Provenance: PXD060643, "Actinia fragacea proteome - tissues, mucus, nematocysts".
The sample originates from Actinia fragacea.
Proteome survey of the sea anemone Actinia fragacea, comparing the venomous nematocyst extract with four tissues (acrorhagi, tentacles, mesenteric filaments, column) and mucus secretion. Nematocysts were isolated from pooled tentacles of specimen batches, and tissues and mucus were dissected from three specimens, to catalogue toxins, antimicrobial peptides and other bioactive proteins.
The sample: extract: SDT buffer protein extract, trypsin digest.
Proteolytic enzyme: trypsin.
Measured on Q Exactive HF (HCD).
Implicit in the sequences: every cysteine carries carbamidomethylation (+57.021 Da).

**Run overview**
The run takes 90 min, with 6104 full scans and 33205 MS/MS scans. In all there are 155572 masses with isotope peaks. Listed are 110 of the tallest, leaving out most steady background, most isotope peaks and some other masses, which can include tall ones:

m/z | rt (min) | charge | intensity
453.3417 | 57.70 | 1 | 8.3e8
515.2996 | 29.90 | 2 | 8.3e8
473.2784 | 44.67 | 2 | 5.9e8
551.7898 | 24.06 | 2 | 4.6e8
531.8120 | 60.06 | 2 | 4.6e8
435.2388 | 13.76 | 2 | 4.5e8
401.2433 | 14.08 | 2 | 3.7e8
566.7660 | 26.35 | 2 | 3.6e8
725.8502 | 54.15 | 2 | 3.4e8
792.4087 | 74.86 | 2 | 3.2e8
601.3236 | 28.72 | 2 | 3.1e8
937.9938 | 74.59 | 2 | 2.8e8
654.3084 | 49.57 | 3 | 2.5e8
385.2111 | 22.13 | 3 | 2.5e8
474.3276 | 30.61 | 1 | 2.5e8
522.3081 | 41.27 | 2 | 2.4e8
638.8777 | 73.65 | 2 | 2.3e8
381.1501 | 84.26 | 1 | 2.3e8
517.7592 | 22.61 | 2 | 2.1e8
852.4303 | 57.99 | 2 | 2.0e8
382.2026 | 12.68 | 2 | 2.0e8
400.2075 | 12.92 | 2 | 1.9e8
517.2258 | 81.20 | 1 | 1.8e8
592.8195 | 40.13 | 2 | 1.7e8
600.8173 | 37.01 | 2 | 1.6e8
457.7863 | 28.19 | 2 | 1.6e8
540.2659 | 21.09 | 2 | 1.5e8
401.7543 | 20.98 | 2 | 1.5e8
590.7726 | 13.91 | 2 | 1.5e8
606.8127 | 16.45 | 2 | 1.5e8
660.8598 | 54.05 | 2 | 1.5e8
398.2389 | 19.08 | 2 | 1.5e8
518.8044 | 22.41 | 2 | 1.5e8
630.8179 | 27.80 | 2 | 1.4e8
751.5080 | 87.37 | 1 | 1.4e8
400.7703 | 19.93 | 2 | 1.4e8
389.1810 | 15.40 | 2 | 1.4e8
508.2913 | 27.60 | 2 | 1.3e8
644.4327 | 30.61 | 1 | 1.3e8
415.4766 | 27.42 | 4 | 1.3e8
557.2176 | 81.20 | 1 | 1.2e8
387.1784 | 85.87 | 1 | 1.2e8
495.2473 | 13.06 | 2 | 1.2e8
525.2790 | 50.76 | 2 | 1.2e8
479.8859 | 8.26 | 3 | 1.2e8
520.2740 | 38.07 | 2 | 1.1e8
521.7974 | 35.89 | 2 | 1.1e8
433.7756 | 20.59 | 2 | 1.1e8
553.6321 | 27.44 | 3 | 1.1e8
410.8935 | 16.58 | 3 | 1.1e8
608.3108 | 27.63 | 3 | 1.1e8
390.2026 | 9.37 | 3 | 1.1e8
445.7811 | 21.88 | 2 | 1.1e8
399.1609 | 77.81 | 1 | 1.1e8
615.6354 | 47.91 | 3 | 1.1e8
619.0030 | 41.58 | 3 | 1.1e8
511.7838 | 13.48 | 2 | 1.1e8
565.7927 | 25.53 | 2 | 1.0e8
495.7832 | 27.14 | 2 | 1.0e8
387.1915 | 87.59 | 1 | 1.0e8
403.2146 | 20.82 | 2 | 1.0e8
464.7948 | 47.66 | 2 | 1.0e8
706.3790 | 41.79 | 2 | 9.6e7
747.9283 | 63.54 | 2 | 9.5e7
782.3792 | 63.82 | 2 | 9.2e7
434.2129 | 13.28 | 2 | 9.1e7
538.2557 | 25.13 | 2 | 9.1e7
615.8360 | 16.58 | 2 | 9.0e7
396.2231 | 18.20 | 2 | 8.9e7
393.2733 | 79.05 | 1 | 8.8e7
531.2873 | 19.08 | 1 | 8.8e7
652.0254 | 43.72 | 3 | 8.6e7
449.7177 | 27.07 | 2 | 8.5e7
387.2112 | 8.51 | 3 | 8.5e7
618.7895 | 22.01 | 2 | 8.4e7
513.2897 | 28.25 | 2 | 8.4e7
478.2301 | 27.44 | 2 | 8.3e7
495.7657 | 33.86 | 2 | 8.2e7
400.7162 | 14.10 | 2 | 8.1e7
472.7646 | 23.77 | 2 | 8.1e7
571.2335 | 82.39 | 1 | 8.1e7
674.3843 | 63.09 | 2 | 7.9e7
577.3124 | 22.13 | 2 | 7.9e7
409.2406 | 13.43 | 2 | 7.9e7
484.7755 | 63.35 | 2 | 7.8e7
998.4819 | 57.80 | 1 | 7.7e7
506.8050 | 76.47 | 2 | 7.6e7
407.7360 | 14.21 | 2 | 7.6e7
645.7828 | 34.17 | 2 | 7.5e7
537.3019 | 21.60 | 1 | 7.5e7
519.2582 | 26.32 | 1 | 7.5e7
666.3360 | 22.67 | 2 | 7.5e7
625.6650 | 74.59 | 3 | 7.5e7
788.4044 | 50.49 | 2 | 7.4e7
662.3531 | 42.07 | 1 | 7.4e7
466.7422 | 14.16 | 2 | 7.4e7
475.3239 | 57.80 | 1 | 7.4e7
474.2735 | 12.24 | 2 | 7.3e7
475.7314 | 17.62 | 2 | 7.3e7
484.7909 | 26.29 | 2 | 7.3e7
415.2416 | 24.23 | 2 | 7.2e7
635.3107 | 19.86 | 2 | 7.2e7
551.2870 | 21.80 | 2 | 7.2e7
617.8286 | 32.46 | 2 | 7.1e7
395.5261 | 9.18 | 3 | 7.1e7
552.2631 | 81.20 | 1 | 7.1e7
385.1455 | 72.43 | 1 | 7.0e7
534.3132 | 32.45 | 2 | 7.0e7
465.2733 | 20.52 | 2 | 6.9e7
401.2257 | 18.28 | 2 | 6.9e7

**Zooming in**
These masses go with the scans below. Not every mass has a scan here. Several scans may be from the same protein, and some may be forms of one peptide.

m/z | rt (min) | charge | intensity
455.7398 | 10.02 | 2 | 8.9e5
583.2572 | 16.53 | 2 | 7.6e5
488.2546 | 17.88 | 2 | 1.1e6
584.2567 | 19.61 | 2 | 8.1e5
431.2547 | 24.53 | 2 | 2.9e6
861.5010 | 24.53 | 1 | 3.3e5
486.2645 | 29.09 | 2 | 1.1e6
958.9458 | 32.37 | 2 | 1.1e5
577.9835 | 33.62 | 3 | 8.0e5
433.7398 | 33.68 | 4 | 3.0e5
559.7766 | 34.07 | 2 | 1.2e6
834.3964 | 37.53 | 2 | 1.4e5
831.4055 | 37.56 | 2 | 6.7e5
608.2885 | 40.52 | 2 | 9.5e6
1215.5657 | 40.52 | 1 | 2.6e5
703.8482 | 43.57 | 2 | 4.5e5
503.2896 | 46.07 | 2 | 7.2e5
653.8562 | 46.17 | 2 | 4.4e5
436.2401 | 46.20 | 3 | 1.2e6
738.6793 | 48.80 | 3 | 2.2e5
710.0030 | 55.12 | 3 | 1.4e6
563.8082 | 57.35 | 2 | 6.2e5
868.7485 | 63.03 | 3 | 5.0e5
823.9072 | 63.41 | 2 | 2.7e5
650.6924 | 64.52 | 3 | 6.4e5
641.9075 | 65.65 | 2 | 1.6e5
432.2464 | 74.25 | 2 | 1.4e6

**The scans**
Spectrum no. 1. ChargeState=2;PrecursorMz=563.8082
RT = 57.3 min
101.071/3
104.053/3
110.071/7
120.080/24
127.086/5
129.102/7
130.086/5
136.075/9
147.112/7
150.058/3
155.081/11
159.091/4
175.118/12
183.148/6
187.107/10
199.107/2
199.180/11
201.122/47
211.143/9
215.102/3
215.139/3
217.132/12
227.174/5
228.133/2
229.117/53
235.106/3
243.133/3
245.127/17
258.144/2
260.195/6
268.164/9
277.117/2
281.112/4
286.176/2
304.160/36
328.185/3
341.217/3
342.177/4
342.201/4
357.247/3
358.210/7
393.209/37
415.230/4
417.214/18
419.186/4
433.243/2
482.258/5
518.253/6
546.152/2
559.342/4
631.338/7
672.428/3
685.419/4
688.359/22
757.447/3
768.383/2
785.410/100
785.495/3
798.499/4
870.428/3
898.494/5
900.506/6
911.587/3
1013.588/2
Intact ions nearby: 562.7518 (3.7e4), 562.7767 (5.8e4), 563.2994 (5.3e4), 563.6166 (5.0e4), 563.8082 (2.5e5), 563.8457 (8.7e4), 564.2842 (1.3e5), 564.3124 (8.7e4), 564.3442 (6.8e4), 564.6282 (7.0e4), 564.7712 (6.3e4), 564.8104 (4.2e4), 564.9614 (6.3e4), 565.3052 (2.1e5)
Annotated peaks:
ion	m/z
y1	175.118
y2	304.160
y3	419.186
y4	518.253
y5	631.338
y6	688.359
y7	785.410
y7^2+	393.209
y8	898.494
b2	229.117
b3	342.201
y7-17	768.383
a2	201.122
internal-PG-28	127.086
internal-PG	155.081
internal-LP-28	183.148
internal-VD-28	187.107
internal-LL-28	199.180
internal-LP	211.143
internal-VD	215.102
internal-LL	227.174
internal-LPG	268.164
internal-LVD	328.185
internal-PGLVD	482.258
Proposed peptide: DLLPGLVDER
Match probability: 0.99

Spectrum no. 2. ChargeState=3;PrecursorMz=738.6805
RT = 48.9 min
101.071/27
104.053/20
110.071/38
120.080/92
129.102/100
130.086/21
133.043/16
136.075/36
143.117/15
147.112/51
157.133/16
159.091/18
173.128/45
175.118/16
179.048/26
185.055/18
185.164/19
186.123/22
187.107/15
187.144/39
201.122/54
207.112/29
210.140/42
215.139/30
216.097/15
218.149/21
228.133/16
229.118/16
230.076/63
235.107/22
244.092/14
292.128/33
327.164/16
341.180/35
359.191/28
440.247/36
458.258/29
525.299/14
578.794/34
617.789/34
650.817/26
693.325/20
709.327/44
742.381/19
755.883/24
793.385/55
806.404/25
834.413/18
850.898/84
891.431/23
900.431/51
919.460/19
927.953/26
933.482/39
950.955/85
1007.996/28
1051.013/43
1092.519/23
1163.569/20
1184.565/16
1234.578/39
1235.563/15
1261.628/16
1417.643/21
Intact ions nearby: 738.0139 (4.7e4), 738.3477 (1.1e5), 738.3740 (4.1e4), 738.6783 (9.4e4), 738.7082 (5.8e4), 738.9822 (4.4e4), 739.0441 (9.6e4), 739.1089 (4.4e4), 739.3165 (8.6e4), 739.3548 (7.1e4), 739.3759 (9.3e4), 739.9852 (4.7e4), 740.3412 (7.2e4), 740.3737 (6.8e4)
Annotated peaks:
ion	m/z
y1	147.112
y2	218.149
y11	1092.519
y12	1163.569
y13^2+	650.817
y15^2+	755.883
y16^2+	806.404
y18^2+	927.953
b2	230.076
y1-18	129.102
y1-17	130.086
y2-17	201.122
immonium H	110.071
immonium C(cam)	133.043
immonium W	159.091
Proposed peptide: DNEGWTPLHAAASCGSVEIAK via the M+1 peak
Match probability: 0.90

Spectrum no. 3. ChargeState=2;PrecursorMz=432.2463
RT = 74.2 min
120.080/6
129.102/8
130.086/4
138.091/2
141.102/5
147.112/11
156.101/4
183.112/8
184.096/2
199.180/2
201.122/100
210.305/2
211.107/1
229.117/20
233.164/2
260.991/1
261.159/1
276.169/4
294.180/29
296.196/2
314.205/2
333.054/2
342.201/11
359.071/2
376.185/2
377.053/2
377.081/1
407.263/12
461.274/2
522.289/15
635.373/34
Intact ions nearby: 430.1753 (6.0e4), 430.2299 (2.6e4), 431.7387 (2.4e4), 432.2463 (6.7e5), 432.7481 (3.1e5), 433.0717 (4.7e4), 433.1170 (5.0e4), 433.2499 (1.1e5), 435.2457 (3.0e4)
Annotated peaks: none
Proposed peptide: no confident match

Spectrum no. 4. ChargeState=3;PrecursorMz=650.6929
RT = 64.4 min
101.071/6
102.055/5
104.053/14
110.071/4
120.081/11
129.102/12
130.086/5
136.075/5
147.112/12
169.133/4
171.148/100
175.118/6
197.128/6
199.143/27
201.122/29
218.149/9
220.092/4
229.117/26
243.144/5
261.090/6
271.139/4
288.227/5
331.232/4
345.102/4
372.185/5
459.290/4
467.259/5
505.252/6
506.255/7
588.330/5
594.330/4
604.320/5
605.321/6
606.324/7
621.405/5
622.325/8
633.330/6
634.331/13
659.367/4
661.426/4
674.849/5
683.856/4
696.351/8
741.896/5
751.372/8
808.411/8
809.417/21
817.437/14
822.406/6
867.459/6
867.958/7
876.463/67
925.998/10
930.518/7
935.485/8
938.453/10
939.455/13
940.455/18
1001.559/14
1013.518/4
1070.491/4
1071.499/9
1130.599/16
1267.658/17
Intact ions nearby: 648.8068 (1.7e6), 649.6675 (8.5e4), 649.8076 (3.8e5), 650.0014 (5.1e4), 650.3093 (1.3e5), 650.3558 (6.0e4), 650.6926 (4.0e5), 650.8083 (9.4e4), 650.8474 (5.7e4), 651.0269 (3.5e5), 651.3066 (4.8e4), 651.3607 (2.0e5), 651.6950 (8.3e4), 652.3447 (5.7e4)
Annotated peaks:
ion	m/z
y1	147.112
y2	218.149
y3	331.232
y4	459.290
y5	588.330
y6	659.367
y8	817.437
y9	930.518
y10	1001.559
y11	1130.599
y12	1267.658
y12^2+	634.331
y18^2+	876.463
y19^2+	925.998
b2	199.143
y1-18	129.102
y1-17	130.086
y2-17	201.122
y18-18^2+	867.459
y18-17^2+	867.958
a2	171.148
internal-VGGG	271.139
immonium Q	101.071
immonium E	102.055
immonium H	110.071
Proposed peptide: VVGGGVTLHEALSAAEQLAK
Match probability: 0.99

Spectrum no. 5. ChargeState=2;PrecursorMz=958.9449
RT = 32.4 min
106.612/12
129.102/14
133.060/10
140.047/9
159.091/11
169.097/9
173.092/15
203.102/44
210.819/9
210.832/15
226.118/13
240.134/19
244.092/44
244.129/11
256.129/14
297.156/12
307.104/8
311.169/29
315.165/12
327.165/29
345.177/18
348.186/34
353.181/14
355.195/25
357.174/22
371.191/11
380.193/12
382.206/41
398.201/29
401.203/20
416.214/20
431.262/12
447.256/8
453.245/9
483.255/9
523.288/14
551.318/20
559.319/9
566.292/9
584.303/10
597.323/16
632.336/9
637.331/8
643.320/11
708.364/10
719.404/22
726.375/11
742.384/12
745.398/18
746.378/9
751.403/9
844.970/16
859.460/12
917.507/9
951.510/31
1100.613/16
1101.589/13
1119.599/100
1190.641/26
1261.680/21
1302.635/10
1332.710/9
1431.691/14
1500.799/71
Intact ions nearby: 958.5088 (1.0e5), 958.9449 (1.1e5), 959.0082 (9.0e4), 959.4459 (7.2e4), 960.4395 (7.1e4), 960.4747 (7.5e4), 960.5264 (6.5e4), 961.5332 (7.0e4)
Annotated peaks:
ion	m/z
y3	348.186
y4	447.256
y6	632.336
y7	746.378
y8	859.460
y12	1302.635
y13	1431.691
b2	244.092
b3	357.174
y1-18	129.102
y2-17	244.129
Proposed peptide: DQLEESNNQLNNAVSNK
Match probability: 0.99

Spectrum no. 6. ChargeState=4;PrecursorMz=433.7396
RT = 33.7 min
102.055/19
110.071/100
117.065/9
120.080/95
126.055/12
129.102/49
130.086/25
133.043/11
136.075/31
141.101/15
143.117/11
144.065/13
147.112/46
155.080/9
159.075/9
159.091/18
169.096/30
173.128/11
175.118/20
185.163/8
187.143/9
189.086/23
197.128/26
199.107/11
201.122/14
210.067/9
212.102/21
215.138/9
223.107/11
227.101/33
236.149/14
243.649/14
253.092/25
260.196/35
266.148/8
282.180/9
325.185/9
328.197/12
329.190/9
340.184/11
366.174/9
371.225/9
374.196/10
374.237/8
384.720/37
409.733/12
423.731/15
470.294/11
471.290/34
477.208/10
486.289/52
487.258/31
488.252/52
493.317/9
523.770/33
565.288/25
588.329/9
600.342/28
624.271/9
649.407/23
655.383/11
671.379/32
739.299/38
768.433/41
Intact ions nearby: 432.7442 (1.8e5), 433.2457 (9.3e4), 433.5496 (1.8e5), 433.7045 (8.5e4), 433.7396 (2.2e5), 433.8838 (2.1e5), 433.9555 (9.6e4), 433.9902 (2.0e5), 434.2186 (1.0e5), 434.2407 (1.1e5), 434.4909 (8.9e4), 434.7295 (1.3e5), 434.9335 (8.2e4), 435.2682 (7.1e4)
Annotated peaks:
ion	m/z
y1	147.112
y2	260.196
y4	486.289
y4^2+	243.649
b2	253.092
b3	366.174
b7^2+	374.196
b8^2+	423.731
b9^2+	488.252
b10^2+	523.770
y1-18	129.102
y1-17	130.086
y3-18	371.225
b11-18^2+	565.288
internal-PGAV	325.185
internal-PEI	340.184
immonium E	102.055
immonium H	110.071
Proposed peptide: HDLRPGAVEATVPEIK
Match probability: 0.99

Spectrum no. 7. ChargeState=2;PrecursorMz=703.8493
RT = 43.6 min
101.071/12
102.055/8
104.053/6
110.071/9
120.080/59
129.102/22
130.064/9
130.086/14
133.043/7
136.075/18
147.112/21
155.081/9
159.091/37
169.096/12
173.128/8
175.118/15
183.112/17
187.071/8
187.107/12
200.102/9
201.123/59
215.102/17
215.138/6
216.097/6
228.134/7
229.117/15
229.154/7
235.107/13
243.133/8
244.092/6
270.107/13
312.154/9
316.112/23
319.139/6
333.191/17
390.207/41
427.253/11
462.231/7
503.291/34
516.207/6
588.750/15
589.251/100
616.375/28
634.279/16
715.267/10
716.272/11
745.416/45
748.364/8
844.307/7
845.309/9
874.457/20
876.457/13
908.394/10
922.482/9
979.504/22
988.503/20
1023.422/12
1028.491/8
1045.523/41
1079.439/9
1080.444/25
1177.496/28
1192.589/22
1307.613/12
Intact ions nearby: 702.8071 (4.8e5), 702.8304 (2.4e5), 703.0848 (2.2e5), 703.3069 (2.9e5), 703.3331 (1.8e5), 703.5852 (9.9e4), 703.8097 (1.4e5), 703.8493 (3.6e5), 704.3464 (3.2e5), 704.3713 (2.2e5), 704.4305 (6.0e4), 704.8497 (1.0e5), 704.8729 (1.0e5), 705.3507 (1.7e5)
Annotated peaks:
ion	m/z
y1	175.118
y3	390.207
y4	503.291
y5	616.375
y6	745.416
y7	874.457
y8	988.503
y9	1045.523
y10	1192.589
y11	1307.613
b2	215.102
y9-17	1028.491
b5-17	516.207
a2	187.107
internal-FGN	319.139
immonium Q	101.071
immonium E	102.055
immonium F	120.080
Proposed peptide: VDFGNEEIISQR
Match probability: 0.99

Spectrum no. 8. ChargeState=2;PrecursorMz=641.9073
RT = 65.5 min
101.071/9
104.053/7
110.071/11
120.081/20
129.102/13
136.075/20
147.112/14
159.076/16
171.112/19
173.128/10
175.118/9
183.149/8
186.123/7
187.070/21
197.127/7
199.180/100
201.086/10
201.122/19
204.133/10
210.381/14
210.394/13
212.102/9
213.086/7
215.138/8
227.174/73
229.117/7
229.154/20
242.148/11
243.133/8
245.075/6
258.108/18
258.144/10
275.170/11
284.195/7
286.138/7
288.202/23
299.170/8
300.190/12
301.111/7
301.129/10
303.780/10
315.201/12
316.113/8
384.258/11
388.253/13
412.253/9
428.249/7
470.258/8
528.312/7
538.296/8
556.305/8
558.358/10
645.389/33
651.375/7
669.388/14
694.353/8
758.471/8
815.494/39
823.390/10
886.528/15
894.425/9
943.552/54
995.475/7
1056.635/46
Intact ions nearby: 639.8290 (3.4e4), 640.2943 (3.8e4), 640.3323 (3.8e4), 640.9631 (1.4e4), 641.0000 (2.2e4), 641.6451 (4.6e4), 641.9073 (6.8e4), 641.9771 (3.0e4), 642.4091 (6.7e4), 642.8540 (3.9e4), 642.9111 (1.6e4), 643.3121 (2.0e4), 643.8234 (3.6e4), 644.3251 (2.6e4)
Annotated peaks:
ion	m/z
y1	147.112
y2	204.133
y3	275.170
y4	388.253
y6	558.358
y7	645.389
y8	758.471
y9	815.494
y10	886.528
y11	943.552
y12	1056.635
b2	227.174
y1-18	129.102
y2-18	186.123
y3-17	258.144
a2	199.180
internal-LG	171.112
internal-LS-28	173.128
internal-LS	201.122
internal-LGA	242.148
internal-ILG	284.195
internal-LGAG	299.170
Proposed peptide: LILGAGLSGIIAGK
Match probability: 0.99

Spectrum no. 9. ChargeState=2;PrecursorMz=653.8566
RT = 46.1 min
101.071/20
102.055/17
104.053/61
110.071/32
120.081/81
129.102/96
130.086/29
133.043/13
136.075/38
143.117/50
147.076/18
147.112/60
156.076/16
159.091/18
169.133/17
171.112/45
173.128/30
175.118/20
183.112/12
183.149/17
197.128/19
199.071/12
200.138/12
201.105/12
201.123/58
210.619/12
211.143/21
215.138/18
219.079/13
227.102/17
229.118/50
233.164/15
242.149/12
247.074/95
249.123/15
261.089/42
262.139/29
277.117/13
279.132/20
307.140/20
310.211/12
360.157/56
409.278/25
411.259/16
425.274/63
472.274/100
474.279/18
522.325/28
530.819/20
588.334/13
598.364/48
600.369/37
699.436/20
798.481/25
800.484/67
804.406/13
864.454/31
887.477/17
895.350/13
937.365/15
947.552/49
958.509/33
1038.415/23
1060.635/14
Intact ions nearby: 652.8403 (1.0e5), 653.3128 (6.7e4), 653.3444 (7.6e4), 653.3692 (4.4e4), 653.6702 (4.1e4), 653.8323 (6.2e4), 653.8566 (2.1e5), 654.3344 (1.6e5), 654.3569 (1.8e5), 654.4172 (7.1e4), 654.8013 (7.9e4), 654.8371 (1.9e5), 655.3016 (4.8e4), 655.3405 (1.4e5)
Annotated peaks:
ion	m/z
y1	147.112
y2	262.139
y4	472.274
y5	600.369
y6	699.436
y7	800.484
y8	947.552
y8^2+	474.279
y9	1060.635
y9^2+	530.819
y10^2+	588.334
b2	247.074
b3	360.157
y1-18	129.102
y1-17	130.086
a2	219.079
immonium M	104.053
immonium F	120.081
Proposed peptide: MDLFTVKPIDK
Match probability: 0.99

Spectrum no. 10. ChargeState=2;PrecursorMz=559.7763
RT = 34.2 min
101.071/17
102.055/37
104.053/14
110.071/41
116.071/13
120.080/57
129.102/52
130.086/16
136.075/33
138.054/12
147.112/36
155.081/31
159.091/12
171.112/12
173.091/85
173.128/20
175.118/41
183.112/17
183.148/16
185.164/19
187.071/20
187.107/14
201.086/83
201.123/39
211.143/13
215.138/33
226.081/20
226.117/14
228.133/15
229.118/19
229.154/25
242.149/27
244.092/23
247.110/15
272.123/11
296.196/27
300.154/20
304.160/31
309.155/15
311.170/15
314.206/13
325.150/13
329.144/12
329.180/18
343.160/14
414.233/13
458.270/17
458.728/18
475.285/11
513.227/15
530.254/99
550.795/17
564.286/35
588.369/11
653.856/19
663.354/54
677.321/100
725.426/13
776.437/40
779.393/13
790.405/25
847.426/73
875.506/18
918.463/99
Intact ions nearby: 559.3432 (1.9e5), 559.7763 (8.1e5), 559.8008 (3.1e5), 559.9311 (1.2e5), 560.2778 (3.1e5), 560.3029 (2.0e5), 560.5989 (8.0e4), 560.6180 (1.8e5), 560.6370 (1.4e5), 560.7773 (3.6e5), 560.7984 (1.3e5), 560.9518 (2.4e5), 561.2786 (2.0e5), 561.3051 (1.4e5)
Annotated peaks:
ion	m/z
y1	175.118
y2	304.160
y4	530.254
y5	677.321
y6	790.405
y7	847.426
y8	918.463
b2	201.086
b3	272.123
b4	329.144
y4-17	513.227
a2	173.091
internal-GL	171.112
internal-AGL	242.149
immonium E	102.055
immonium F	120.080
Proposed peptide: AEAGLFPEER
Match probability: 0.99

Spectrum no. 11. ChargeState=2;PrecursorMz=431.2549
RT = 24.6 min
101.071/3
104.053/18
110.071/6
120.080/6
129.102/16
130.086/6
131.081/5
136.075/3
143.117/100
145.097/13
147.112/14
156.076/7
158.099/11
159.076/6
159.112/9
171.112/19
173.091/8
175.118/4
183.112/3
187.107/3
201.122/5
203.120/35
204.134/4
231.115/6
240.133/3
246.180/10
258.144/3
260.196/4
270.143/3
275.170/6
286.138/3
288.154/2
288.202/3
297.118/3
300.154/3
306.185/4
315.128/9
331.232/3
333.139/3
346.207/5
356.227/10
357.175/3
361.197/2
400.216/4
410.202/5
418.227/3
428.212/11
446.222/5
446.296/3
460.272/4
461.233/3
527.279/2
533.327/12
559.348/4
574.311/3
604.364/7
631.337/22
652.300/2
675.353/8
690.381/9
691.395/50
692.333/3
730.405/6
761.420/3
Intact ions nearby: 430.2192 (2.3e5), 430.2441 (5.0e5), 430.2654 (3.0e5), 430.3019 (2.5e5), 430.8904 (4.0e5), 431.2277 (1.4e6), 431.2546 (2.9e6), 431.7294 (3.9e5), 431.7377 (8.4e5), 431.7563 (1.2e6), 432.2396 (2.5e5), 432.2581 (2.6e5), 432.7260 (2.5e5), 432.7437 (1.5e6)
Annotated peaks:
ion	m/z
y1	147.112
y2	246.180
y4	446.296
y5	533.327
y6	604.364
y7	691.395
b2	171.112
b3	258.144
y1-18	129.102
y1-17	130.086
b3-18	240.133
a2	143.117
internal-SA-28	131.081
internal-SA	159.076
internal-IS-18	183.112
internal-IS	201.122
internal-SSI-18	270.143
internal-SSI	288.154
internal-SASS	333.139
Proposed peptide: GISASSIVK
Match probability: 0.99

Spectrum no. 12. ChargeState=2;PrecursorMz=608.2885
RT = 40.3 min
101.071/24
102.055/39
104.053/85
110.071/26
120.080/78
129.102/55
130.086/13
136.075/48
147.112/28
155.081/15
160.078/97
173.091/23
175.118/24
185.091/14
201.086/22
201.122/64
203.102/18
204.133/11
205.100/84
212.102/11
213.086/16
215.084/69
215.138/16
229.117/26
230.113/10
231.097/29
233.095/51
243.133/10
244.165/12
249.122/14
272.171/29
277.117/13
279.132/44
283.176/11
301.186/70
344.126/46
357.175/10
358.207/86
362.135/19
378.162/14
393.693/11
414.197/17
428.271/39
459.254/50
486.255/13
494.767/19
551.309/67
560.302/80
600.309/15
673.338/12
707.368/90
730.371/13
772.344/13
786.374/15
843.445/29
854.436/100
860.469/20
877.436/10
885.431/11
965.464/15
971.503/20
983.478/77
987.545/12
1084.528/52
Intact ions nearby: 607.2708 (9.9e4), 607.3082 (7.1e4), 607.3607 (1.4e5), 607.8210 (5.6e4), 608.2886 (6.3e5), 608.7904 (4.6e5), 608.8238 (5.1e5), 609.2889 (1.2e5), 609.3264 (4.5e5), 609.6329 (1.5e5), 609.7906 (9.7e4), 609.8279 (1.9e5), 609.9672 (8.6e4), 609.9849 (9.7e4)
Annotated peaks:
ion	m/z
y1	147.112
y2	204.133
y3	301.186
y4	358.207
y5	459.254
y6	560.302
y7	707.368
y8	854.436
y9	983.478
y10	1084.528
b2	233.095
b3	362.135
y1-18	129.102
y1-17	130.086
y3-18	283.176
y9-18	965.464
b2-18	215.084
b3-18	344.126
a2	205.100
internal-GP	155.081
internal-TT-18	185.091
internal-TT	203.102
internal-GPG	212.102
internal-TE-18	213.086
internal-TE	231.097
internal-FT	249.122
internal-EF	277.117
internal-TTGP	357.175
internal-TEF	378.162
immonium E	102.055
immonium M	104.053
immonium F	120.080
Proposed peptide: MTEFFTTGPGK
Match probability: 0.99

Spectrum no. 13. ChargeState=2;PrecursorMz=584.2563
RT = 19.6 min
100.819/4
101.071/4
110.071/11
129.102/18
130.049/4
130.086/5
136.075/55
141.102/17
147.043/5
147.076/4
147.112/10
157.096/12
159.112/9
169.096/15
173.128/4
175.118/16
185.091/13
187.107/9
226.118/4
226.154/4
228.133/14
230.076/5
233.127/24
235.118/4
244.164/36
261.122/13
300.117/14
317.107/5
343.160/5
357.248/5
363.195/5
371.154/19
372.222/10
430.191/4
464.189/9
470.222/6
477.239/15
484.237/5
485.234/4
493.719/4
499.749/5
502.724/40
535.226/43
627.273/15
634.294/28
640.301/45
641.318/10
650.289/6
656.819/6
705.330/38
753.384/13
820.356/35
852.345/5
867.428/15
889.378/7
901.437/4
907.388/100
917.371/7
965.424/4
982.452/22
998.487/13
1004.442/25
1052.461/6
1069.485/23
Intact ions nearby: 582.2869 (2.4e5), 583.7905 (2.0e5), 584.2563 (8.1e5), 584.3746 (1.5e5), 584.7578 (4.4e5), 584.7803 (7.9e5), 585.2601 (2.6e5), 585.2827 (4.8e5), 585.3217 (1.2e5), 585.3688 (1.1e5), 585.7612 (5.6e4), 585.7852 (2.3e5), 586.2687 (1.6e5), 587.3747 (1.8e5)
Annotated peaks:
ion	m/z
y1	175.118
y3	464.189
y4	535.226
y5	634.294
y6	705.330
y7	820.356
y8	907.388
y9	1004.442
y9^2+	502.724
b2	261.122
y8-18	889.378
y9-18^2+	493.719
a2	233.127
internal-PS-28	157.096
internal-PS	185.091
internal-PSD	300.117
internal-PSDA	371.154
internal-PSDAV	470.222
immonium Y	136.075
Proposed peptide: YPSDAVACER
Match probability: 0.99

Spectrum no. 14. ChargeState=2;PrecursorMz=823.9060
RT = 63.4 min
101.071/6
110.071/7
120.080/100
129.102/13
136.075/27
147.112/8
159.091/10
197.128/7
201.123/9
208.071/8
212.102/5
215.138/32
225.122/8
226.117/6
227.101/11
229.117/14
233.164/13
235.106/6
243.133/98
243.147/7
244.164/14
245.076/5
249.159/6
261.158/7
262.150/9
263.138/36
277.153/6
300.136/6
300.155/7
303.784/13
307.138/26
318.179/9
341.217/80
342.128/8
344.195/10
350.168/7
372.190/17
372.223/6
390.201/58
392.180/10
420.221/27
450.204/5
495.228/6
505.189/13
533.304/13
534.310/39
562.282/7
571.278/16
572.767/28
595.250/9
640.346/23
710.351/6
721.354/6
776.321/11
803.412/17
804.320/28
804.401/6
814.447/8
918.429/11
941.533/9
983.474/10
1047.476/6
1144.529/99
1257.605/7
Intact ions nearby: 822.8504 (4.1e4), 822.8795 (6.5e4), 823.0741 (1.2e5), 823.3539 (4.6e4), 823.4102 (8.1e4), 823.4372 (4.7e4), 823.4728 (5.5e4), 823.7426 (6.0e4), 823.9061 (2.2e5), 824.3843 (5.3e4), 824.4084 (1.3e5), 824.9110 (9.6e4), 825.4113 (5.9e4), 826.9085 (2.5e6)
Annotated peaks:
ion	m/z
y1	147.112
y2	244.164
y3	341.217
y6	640.346
y7	803.412
y8	918.429
y9	1047.476
y10	1144.529
y10^2+	572.767
y11	1257.605
b2	243.133
b3	390.201
y1-18	129.102
b2-18	225.122
b3-18	372.190
a2	215.138
internal-PE	227.101
internal-LF-28	233.164
internal-ED	245.076
internal-LF	261.158
internal-PMA	300.136
internal-PED	342.128
internal-PEDY	505.189
immonium F	120.080
immonium Y	136.075
Proposed peptide: ELFLPEDYPMAPPK
Match probability: 0.99

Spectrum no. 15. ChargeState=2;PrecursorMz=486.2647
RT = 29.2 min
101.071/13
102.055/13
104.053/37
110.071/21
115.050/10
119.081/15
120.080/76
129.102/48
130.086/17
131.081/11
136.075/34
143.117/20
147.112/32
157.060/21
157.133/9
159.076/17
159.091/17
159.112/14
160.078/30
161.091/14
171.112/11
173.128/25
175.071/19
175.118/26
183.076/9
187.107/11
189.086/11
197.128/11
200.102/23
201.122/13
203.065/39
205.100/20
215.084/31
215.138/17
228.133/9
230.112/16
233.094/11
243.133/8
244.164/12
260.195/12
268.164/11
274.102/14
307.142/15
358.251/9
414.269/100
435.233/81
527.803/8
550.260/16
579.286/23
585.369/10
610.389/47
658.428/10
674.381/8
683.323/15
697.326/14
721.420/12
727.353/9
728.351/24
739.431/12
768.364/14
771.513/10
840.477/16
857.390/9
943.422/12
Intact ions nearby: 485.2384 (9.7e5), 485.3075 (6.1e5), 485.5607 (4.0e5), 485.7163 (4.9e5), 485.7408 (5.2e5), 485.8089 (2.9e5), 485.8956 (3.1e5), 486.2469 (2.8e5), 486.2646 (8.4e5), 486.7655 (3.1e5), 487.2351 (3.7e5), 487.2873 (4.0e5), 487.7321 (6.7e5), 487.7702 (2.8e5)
Annotated peaks:
ion	m/z
y1	147.112
y2	260.195
y4	414.269
y6	610.389
y7	739.431
y8	840.477
b2	233.094
y1-18	129.102
y1-17	130.086
y7-18	721.420
b2-18	215.084
a2	205.100
internal-PGI	268.164
immonium E	102.055
immonium M	104.053
Proposed peptide: MTEPVPGIK
Match probability: 0.99

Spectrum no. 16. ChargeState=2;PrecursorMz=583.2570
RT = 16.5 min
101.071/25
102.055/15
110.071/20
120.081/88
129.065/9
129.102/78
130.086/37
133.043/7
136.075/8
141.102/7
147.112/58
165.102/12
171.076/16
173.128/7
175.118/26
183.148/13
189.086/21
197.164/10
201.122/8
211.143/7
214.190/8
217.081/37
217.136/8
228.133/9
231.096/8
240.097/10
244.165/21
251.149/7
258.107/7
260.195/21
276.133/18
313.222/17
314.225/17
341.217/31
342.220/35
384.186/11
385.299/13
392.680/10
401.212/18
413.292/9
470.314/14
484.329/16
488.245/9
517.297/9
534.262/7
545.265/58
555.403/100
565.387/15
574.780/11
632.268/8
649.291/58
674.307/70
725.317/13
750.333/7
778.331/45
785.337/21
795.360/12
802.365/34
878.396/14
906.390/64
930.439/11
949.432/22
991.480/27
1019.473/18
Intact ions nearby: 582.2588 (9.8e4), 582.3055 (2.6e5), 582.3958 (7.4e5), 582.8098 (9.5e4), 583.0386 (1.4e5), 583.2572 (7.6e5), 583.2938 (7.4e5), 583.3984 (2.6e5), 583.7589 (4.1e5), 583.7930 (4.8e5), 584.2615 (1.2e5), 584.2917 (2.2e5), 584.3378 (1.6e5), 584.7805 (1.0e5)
Annotated peaks:
ion	m/z
y1	175.118
y3	401.212
y4	488.245
y5	545.265
y6	674.307
y7	802.365
y8	949.432
b2	217.081
y3-17	384.186
y7-17	785.337
y7-18^2+	392.680
a2	189.086
immonium Q	101.071
immonium E	102.055
immonium F	120.081
Proposed peptide: TDFQEGSPER
Match probability: 0.99

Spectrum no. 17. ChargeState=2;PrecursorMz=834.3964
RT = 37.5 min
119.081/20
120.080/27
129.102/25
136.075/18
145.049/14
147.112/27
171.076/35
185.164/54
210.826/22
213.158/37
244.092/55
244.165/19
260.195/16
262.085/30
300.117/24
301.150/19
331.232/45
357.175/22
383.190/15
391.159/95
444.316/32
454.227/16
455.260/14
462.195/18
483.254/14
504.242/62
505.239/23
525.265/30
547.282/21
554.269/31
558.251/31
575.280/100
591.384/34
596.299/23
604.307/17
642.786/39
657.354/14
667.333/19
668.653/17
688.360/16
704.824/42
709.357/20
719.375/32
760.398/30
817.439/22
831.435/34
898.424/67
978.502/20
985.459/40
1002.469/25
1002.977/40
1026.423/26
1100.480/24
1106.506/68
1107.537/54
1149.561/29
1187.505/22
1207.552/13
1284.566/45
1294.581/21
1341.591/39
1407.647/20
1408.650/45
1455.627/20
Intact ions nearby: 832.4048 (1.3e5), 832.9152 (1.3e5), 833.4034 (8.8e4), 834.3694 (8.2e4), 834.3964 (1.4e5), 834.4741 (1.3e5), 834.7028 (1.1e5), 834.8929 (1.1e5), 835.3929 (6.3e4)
Annotated peaks:
ion	m/z
y1	147.112
y5	525.265
y8	898.424
y9	985.459
y10	1100.480
y11	1187.505
y12	1284.566
y12^2+	642.786
y13	1341.591
y14	1455.627
b2	213.158
y1-18	129.102
a2	185.164
internal-EGG	244.092
internal-PSD	300.117
internal-FEGG	391.159
immonium F	120.080
immonium Y	136.075
Proposed peptide: IVNGPSDSPFEGGTYK
Match probability: 0.99

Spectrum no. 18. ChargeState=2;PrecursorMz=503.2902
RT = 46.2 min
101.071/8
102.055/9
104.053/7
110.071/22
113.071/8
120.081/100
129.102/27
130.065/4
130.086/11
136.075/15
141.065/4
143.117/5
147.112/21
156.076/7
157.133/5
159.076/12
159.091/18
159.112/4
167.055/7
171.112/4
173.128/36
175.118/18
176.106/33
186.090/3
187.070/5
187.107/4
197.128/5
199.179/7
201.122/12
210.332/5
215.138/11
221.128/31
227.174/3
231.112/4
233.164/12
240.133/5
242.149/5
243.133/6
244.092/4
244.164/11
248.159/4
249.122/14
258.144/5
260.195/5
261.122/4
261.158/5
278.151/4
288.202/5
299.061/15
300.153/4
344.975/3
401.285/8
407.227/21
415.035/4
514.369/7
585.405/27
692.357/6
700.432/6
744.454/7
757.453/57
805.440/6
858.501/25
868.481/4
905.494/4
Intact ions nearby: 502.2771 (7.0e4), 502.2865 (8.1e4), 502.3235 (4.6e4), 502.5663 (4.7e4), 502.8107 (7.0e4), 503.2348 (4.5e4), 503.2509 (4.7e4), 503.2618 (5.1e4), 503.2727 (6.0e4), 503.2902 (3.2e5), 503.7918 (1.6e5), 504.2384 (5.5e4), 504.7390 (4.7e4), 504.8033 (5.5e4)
Annotated peaks:
ion	m/z
y1	175.118
y2	288.202
y3	401.285
y4	514.369
y5	585.405
y6	700.432
y7	757.453
y8	858.501
b2	249.122
b2-18	231.112
a2	221.128
a3	278.151
internal-GDA	244.092
internal-DAL	300.153
immonium F	120.081
Proposed peptide: FTGDALLIR
Match probability: 0.99

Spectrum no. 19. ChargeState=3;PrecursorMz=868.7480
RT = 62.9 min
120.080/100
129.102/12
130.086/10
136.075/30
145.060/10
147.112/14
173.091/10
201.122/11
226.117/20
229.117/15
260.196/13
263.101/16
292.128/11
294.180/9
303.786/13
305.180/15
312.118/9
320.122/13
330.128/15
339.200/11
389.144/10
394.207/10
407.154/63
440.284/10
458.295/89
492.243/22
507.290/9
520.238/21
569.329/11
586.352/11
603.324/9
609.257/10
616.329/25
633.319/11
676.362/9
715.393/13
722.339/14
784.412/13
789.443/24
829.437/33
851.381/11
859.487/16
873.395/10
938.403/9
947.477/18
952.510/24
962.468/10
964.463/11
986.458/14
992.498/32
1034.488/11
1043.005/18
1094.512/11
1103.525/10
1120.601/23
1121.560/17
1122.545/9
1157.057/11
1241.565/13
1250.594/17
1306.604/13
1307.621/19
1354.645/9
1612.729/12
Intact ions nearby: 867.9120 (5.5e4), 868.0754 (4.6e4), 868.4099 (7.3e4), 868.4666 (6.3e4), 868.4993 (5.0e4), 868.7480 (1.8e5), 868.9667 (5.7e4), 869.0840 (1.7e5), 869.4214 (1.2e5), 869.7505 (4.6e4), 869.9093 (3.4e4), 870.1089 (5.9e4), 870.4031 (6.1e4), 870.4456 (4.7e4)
Annotated peaks: none
Proposed peptide: unidentified

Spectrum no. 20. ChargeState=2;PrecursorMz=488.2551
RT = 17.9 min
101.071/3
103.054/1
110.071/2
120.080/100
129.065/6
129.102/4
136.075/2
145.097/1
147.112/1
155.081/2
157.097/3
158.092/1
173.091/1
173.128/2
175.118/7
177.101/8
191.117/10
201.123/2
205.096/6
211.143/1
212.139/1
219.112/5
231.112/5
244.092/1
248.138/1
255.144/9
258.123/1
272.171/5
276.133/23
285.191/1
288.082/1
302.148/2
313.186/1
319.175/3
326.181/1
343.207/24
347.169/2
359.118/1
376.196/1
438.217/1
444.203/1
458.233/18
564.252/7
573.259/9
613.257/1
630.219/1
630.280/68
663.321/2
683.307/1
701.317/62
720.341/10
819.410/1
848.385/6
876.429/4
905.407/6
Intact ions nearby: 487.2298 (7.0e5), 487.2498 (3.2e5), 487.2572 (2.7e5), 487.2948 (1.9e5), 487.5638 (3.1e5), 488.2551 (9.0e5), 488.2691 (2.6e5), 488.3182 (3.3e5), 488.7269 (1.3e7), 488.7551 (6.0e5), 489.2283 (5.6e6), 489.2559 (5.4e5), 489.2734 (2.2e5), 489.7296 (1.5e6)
Annotated peaks:
ion	m/z
y1	175.118
y5	564.252
y6	663.321
y7	720.341
y8	819.410
y9	876.429
b2	157.097
b4	313.186
y1-17	158.092
a2	129.102
a4	285.191
Proposed peptide: VGVGVGCATR
Match probability: 0.90

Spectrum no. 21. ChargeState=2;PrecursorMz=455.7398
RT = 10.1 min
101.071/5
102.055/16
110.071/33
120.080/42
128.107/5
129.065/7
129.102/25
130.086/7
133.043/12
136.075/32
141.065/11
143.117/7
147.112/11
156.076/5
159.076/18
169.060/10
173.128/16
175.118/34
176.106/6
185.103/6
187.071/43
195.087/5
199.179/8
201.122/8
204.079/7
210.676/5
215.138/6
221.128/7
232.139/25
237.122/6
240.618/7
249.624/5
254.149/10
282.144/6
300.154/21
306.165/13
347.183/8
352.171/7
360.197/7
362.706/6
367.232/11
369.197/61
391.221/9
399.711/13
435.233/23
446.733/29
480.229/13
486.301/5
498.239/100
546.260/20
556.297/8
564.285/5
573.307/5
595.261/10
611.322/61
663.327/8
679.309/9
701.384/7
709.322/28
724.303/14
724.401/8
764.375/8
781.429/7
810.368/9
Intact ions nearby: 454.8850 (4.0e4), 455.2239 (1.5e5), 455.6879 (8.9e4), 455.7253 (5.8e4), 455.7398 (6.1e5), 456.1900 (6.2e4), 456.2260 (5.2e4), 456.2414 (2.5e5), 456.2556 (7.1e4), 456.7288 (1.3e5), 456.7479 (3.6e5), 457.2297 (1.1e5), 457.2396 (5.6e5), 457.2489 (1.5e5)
Annotated peaks:
ion	m/z
y1	175.118
y2	232.139
y3	369.197
y4	498.239
y4^2+	249.624
y5	611.322
y5^2+	306.165
y6	724.401
y6^2+	362.706
y7	781.429
y7^2+	391.221
b2	187.071
b3	300.154
y3-17	352.171
y4-18	480.229
y4-18^2+	240.618
b2-18	169.060
b3-18	282.144
a1	102.055
a2	159.076
precursor-18^2+	446.733
internal-HG	195.087
immonium H	110.071
Proposed peptide: EGLIEHGR
Match probability: 0.99

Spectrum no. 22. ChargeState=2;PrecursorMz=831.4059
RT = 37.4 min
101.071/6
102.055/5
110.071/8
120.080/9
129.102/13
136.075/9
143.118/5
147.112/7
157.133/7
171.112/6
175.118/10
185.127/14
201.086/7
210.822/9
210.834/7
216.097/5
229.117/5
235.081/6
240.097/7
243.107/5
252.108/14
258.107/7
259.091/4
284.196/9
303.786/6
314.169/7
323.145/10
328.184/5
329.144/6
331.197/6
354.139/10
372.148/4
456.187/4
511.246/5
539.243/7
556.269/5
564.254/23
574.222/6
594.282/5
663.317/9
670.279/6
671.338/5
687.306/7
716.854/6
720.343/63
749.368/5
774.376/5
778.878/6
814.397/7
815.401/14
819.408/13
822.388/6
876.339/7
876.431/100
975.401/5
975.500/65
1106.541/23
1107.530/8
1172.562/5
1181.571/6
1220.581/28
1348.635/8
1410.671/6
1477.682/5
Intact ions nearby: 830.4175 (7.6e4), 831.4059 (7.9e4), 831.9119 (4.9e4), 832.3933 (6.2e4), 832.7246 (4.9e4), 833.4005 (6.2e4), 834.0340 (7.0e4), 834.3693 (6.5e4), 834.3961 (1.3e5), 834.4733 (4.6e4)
Compared with scan 20, the neutral mass is about 686.30 Da heavier. Recurring here: scan 20's y1, y5, y6, y7, y8 and y9.
Annotated peaks:
ion	m/z
y1	175.118
y5	564.254
y6	663.317
y7	720.343
y8	819.408
y9	876.431
y10	975.500
y11	1106.541
y12	1220.581
y13	1348.635
y14	1477.682
b2	185.127
b3	314.169
b5	556.269
b6	687.306
b5-17	539.243
b6-17	670.279
a2	157.133
internal-AE	201.086
internal-EQ-18	240.097
internal-QN	243.107
internal-EQ	258.107
internal-AEQ	329.144
internal-EQN-18	354.139
internal-EQN	372.148
immonium Q	101.071
immonium E	102.055
Proposed peptide: IAEQNMVGVGVGCATR
Match probability: 0.99

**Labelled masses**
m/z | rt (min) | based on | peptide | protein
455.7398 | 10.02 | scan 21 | EGLIEHGR | transketolase (A0A6P8IW28)
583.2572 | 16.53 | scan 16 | TDFQEGSPER | Persulfide dioxygenase ETHE1, mitochondrial (A0A6P8H1C3)
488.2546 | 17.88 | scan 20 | VGVGVGCATR | transketolase (A0A6P8IW28)
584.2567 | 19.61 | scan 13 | YPSDAVACER | transketolase (A0A6P8IW28)
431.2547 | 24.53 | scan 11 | GISASSIVK | transketolase (A0A6P8IW28)
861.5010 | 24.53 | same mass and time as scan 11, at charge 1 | GISASSIVK | transketolase (A0A6P8IW28)
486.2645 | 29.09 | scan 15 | MTEPVPGIK | Ubiquitin-conjugating enzyme E2 N (A0A6P8IHZ7)
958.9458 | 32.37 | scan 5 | DQLEESNNQLNNAVSNK | Serine/threonine-protein kinase 31-like (A0A6P8I296)
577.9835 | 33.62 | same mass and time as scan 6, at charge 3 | HDLRPGAVEATVPEIK | transketolase (A0A6P8IW28)
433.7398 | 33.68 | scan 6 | HDLRPGAVEATVPEIK | transketolase (A0A6P8IW28)
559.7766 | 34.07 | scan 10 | AEAGLFPEER | transketolase (A0A6P8IW28)
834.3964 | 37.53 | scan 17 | IVNGPSDSPFEGGTYK | Ubiquitin-conjugating enzyme E2 N (A0A6P8IHZ7)
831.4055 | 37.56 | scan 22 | IAEQNMVGVGVGCATR | transketolase (A0A6P8IW28)
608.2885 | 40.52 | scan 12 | MTEFFTTGPGK | Translationally-controlled tumor protein homolog (A0A6P8HQX1)
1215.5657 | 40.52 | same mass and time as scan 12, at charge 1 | MTEFFTTGPGK | Translationally-controlled tumor protein homolog (A0A6P8HQX1)
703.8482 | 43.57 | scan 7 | VDFGNEEIISQR | Serine/threonine-protein kinase 31-like (A0A6P8I296)
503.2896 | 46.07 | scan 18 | FTGDALLIR | Persulfide dioxygenase ETHE1, mitochondrial (A0A6P8H1C3)
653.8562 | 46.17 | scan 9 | MDLFTVKPIDK | transketolase (A0A6P8IW28)
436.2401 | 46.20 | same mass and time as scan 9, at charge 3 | MDLFTVKPIDK | transketolase (A0A6P8IW28)
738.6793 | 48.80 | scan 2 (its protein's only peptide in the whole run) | DNEGWTPLHAAASCGSVEIAK via the M+1 peak | Protein phosphatase 1 regulatory subunit 12B (A0A6P8IQ19) (rests on one peptide)
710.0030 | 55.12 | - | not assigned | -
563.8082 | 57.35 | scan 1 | DLLPGLVDER | Serine/threonine-protein kinase 31-like (A0A6P8I296)
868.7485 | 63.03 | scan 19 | not assigned | -
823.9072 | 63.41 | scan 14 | ELFLPEDYPMAPPK | Ubiquitin-conjugating enzyme E2 N (A0A6P8IHZ7)
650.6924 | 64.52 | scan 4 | VVGGGVTLHEALSAAEQLAK | transketolase (A0A6P8IW28)
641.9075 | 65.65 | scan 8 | LILGAGLSGIIAGK | Polyamine oxidase 1-like (A0A6P8J3L1)
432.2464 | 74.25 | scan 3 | not assigned | -

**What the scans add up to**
- Scans 1, 5 and 7: 3 peptides of Serine/threonine-protein kinase 31-like (LOC116298377, A0A6P8I296, Actinia tenebrosa). These scans cover residues 167-178, 366-382 and 456-465 of its 1005 residues.
- Scans 4, 6, 9, 10, 11, 13, 20, 21 and 22: 9 peptides of transketolase (LOC116305455, A0A6P8IW28, Actinia tenebrosa). These scans cover residues 87-96, 286-301, 368-383, 451-460, 509-528, 536-554 and 610-618 of its 625 residues.
- Scans 14, 15 and 17: 3 peptides of Ubiquitin-conjugating enzyme E2 N (LOC116301426, A0A6P8IHZ7, Actinia tenebrosa). These scans cover residues 17-25, 39-54 and 56-69 of its 152 residues.
- Scans 16 and 18: 2 peptides of Persulfide dioxygenase ETHE1, mitochondrial (LOC116287652, A0A6P8H1C3, Actinia tenebrosa). These scans cover residues 132-140 and 145-154 of its 242 residues.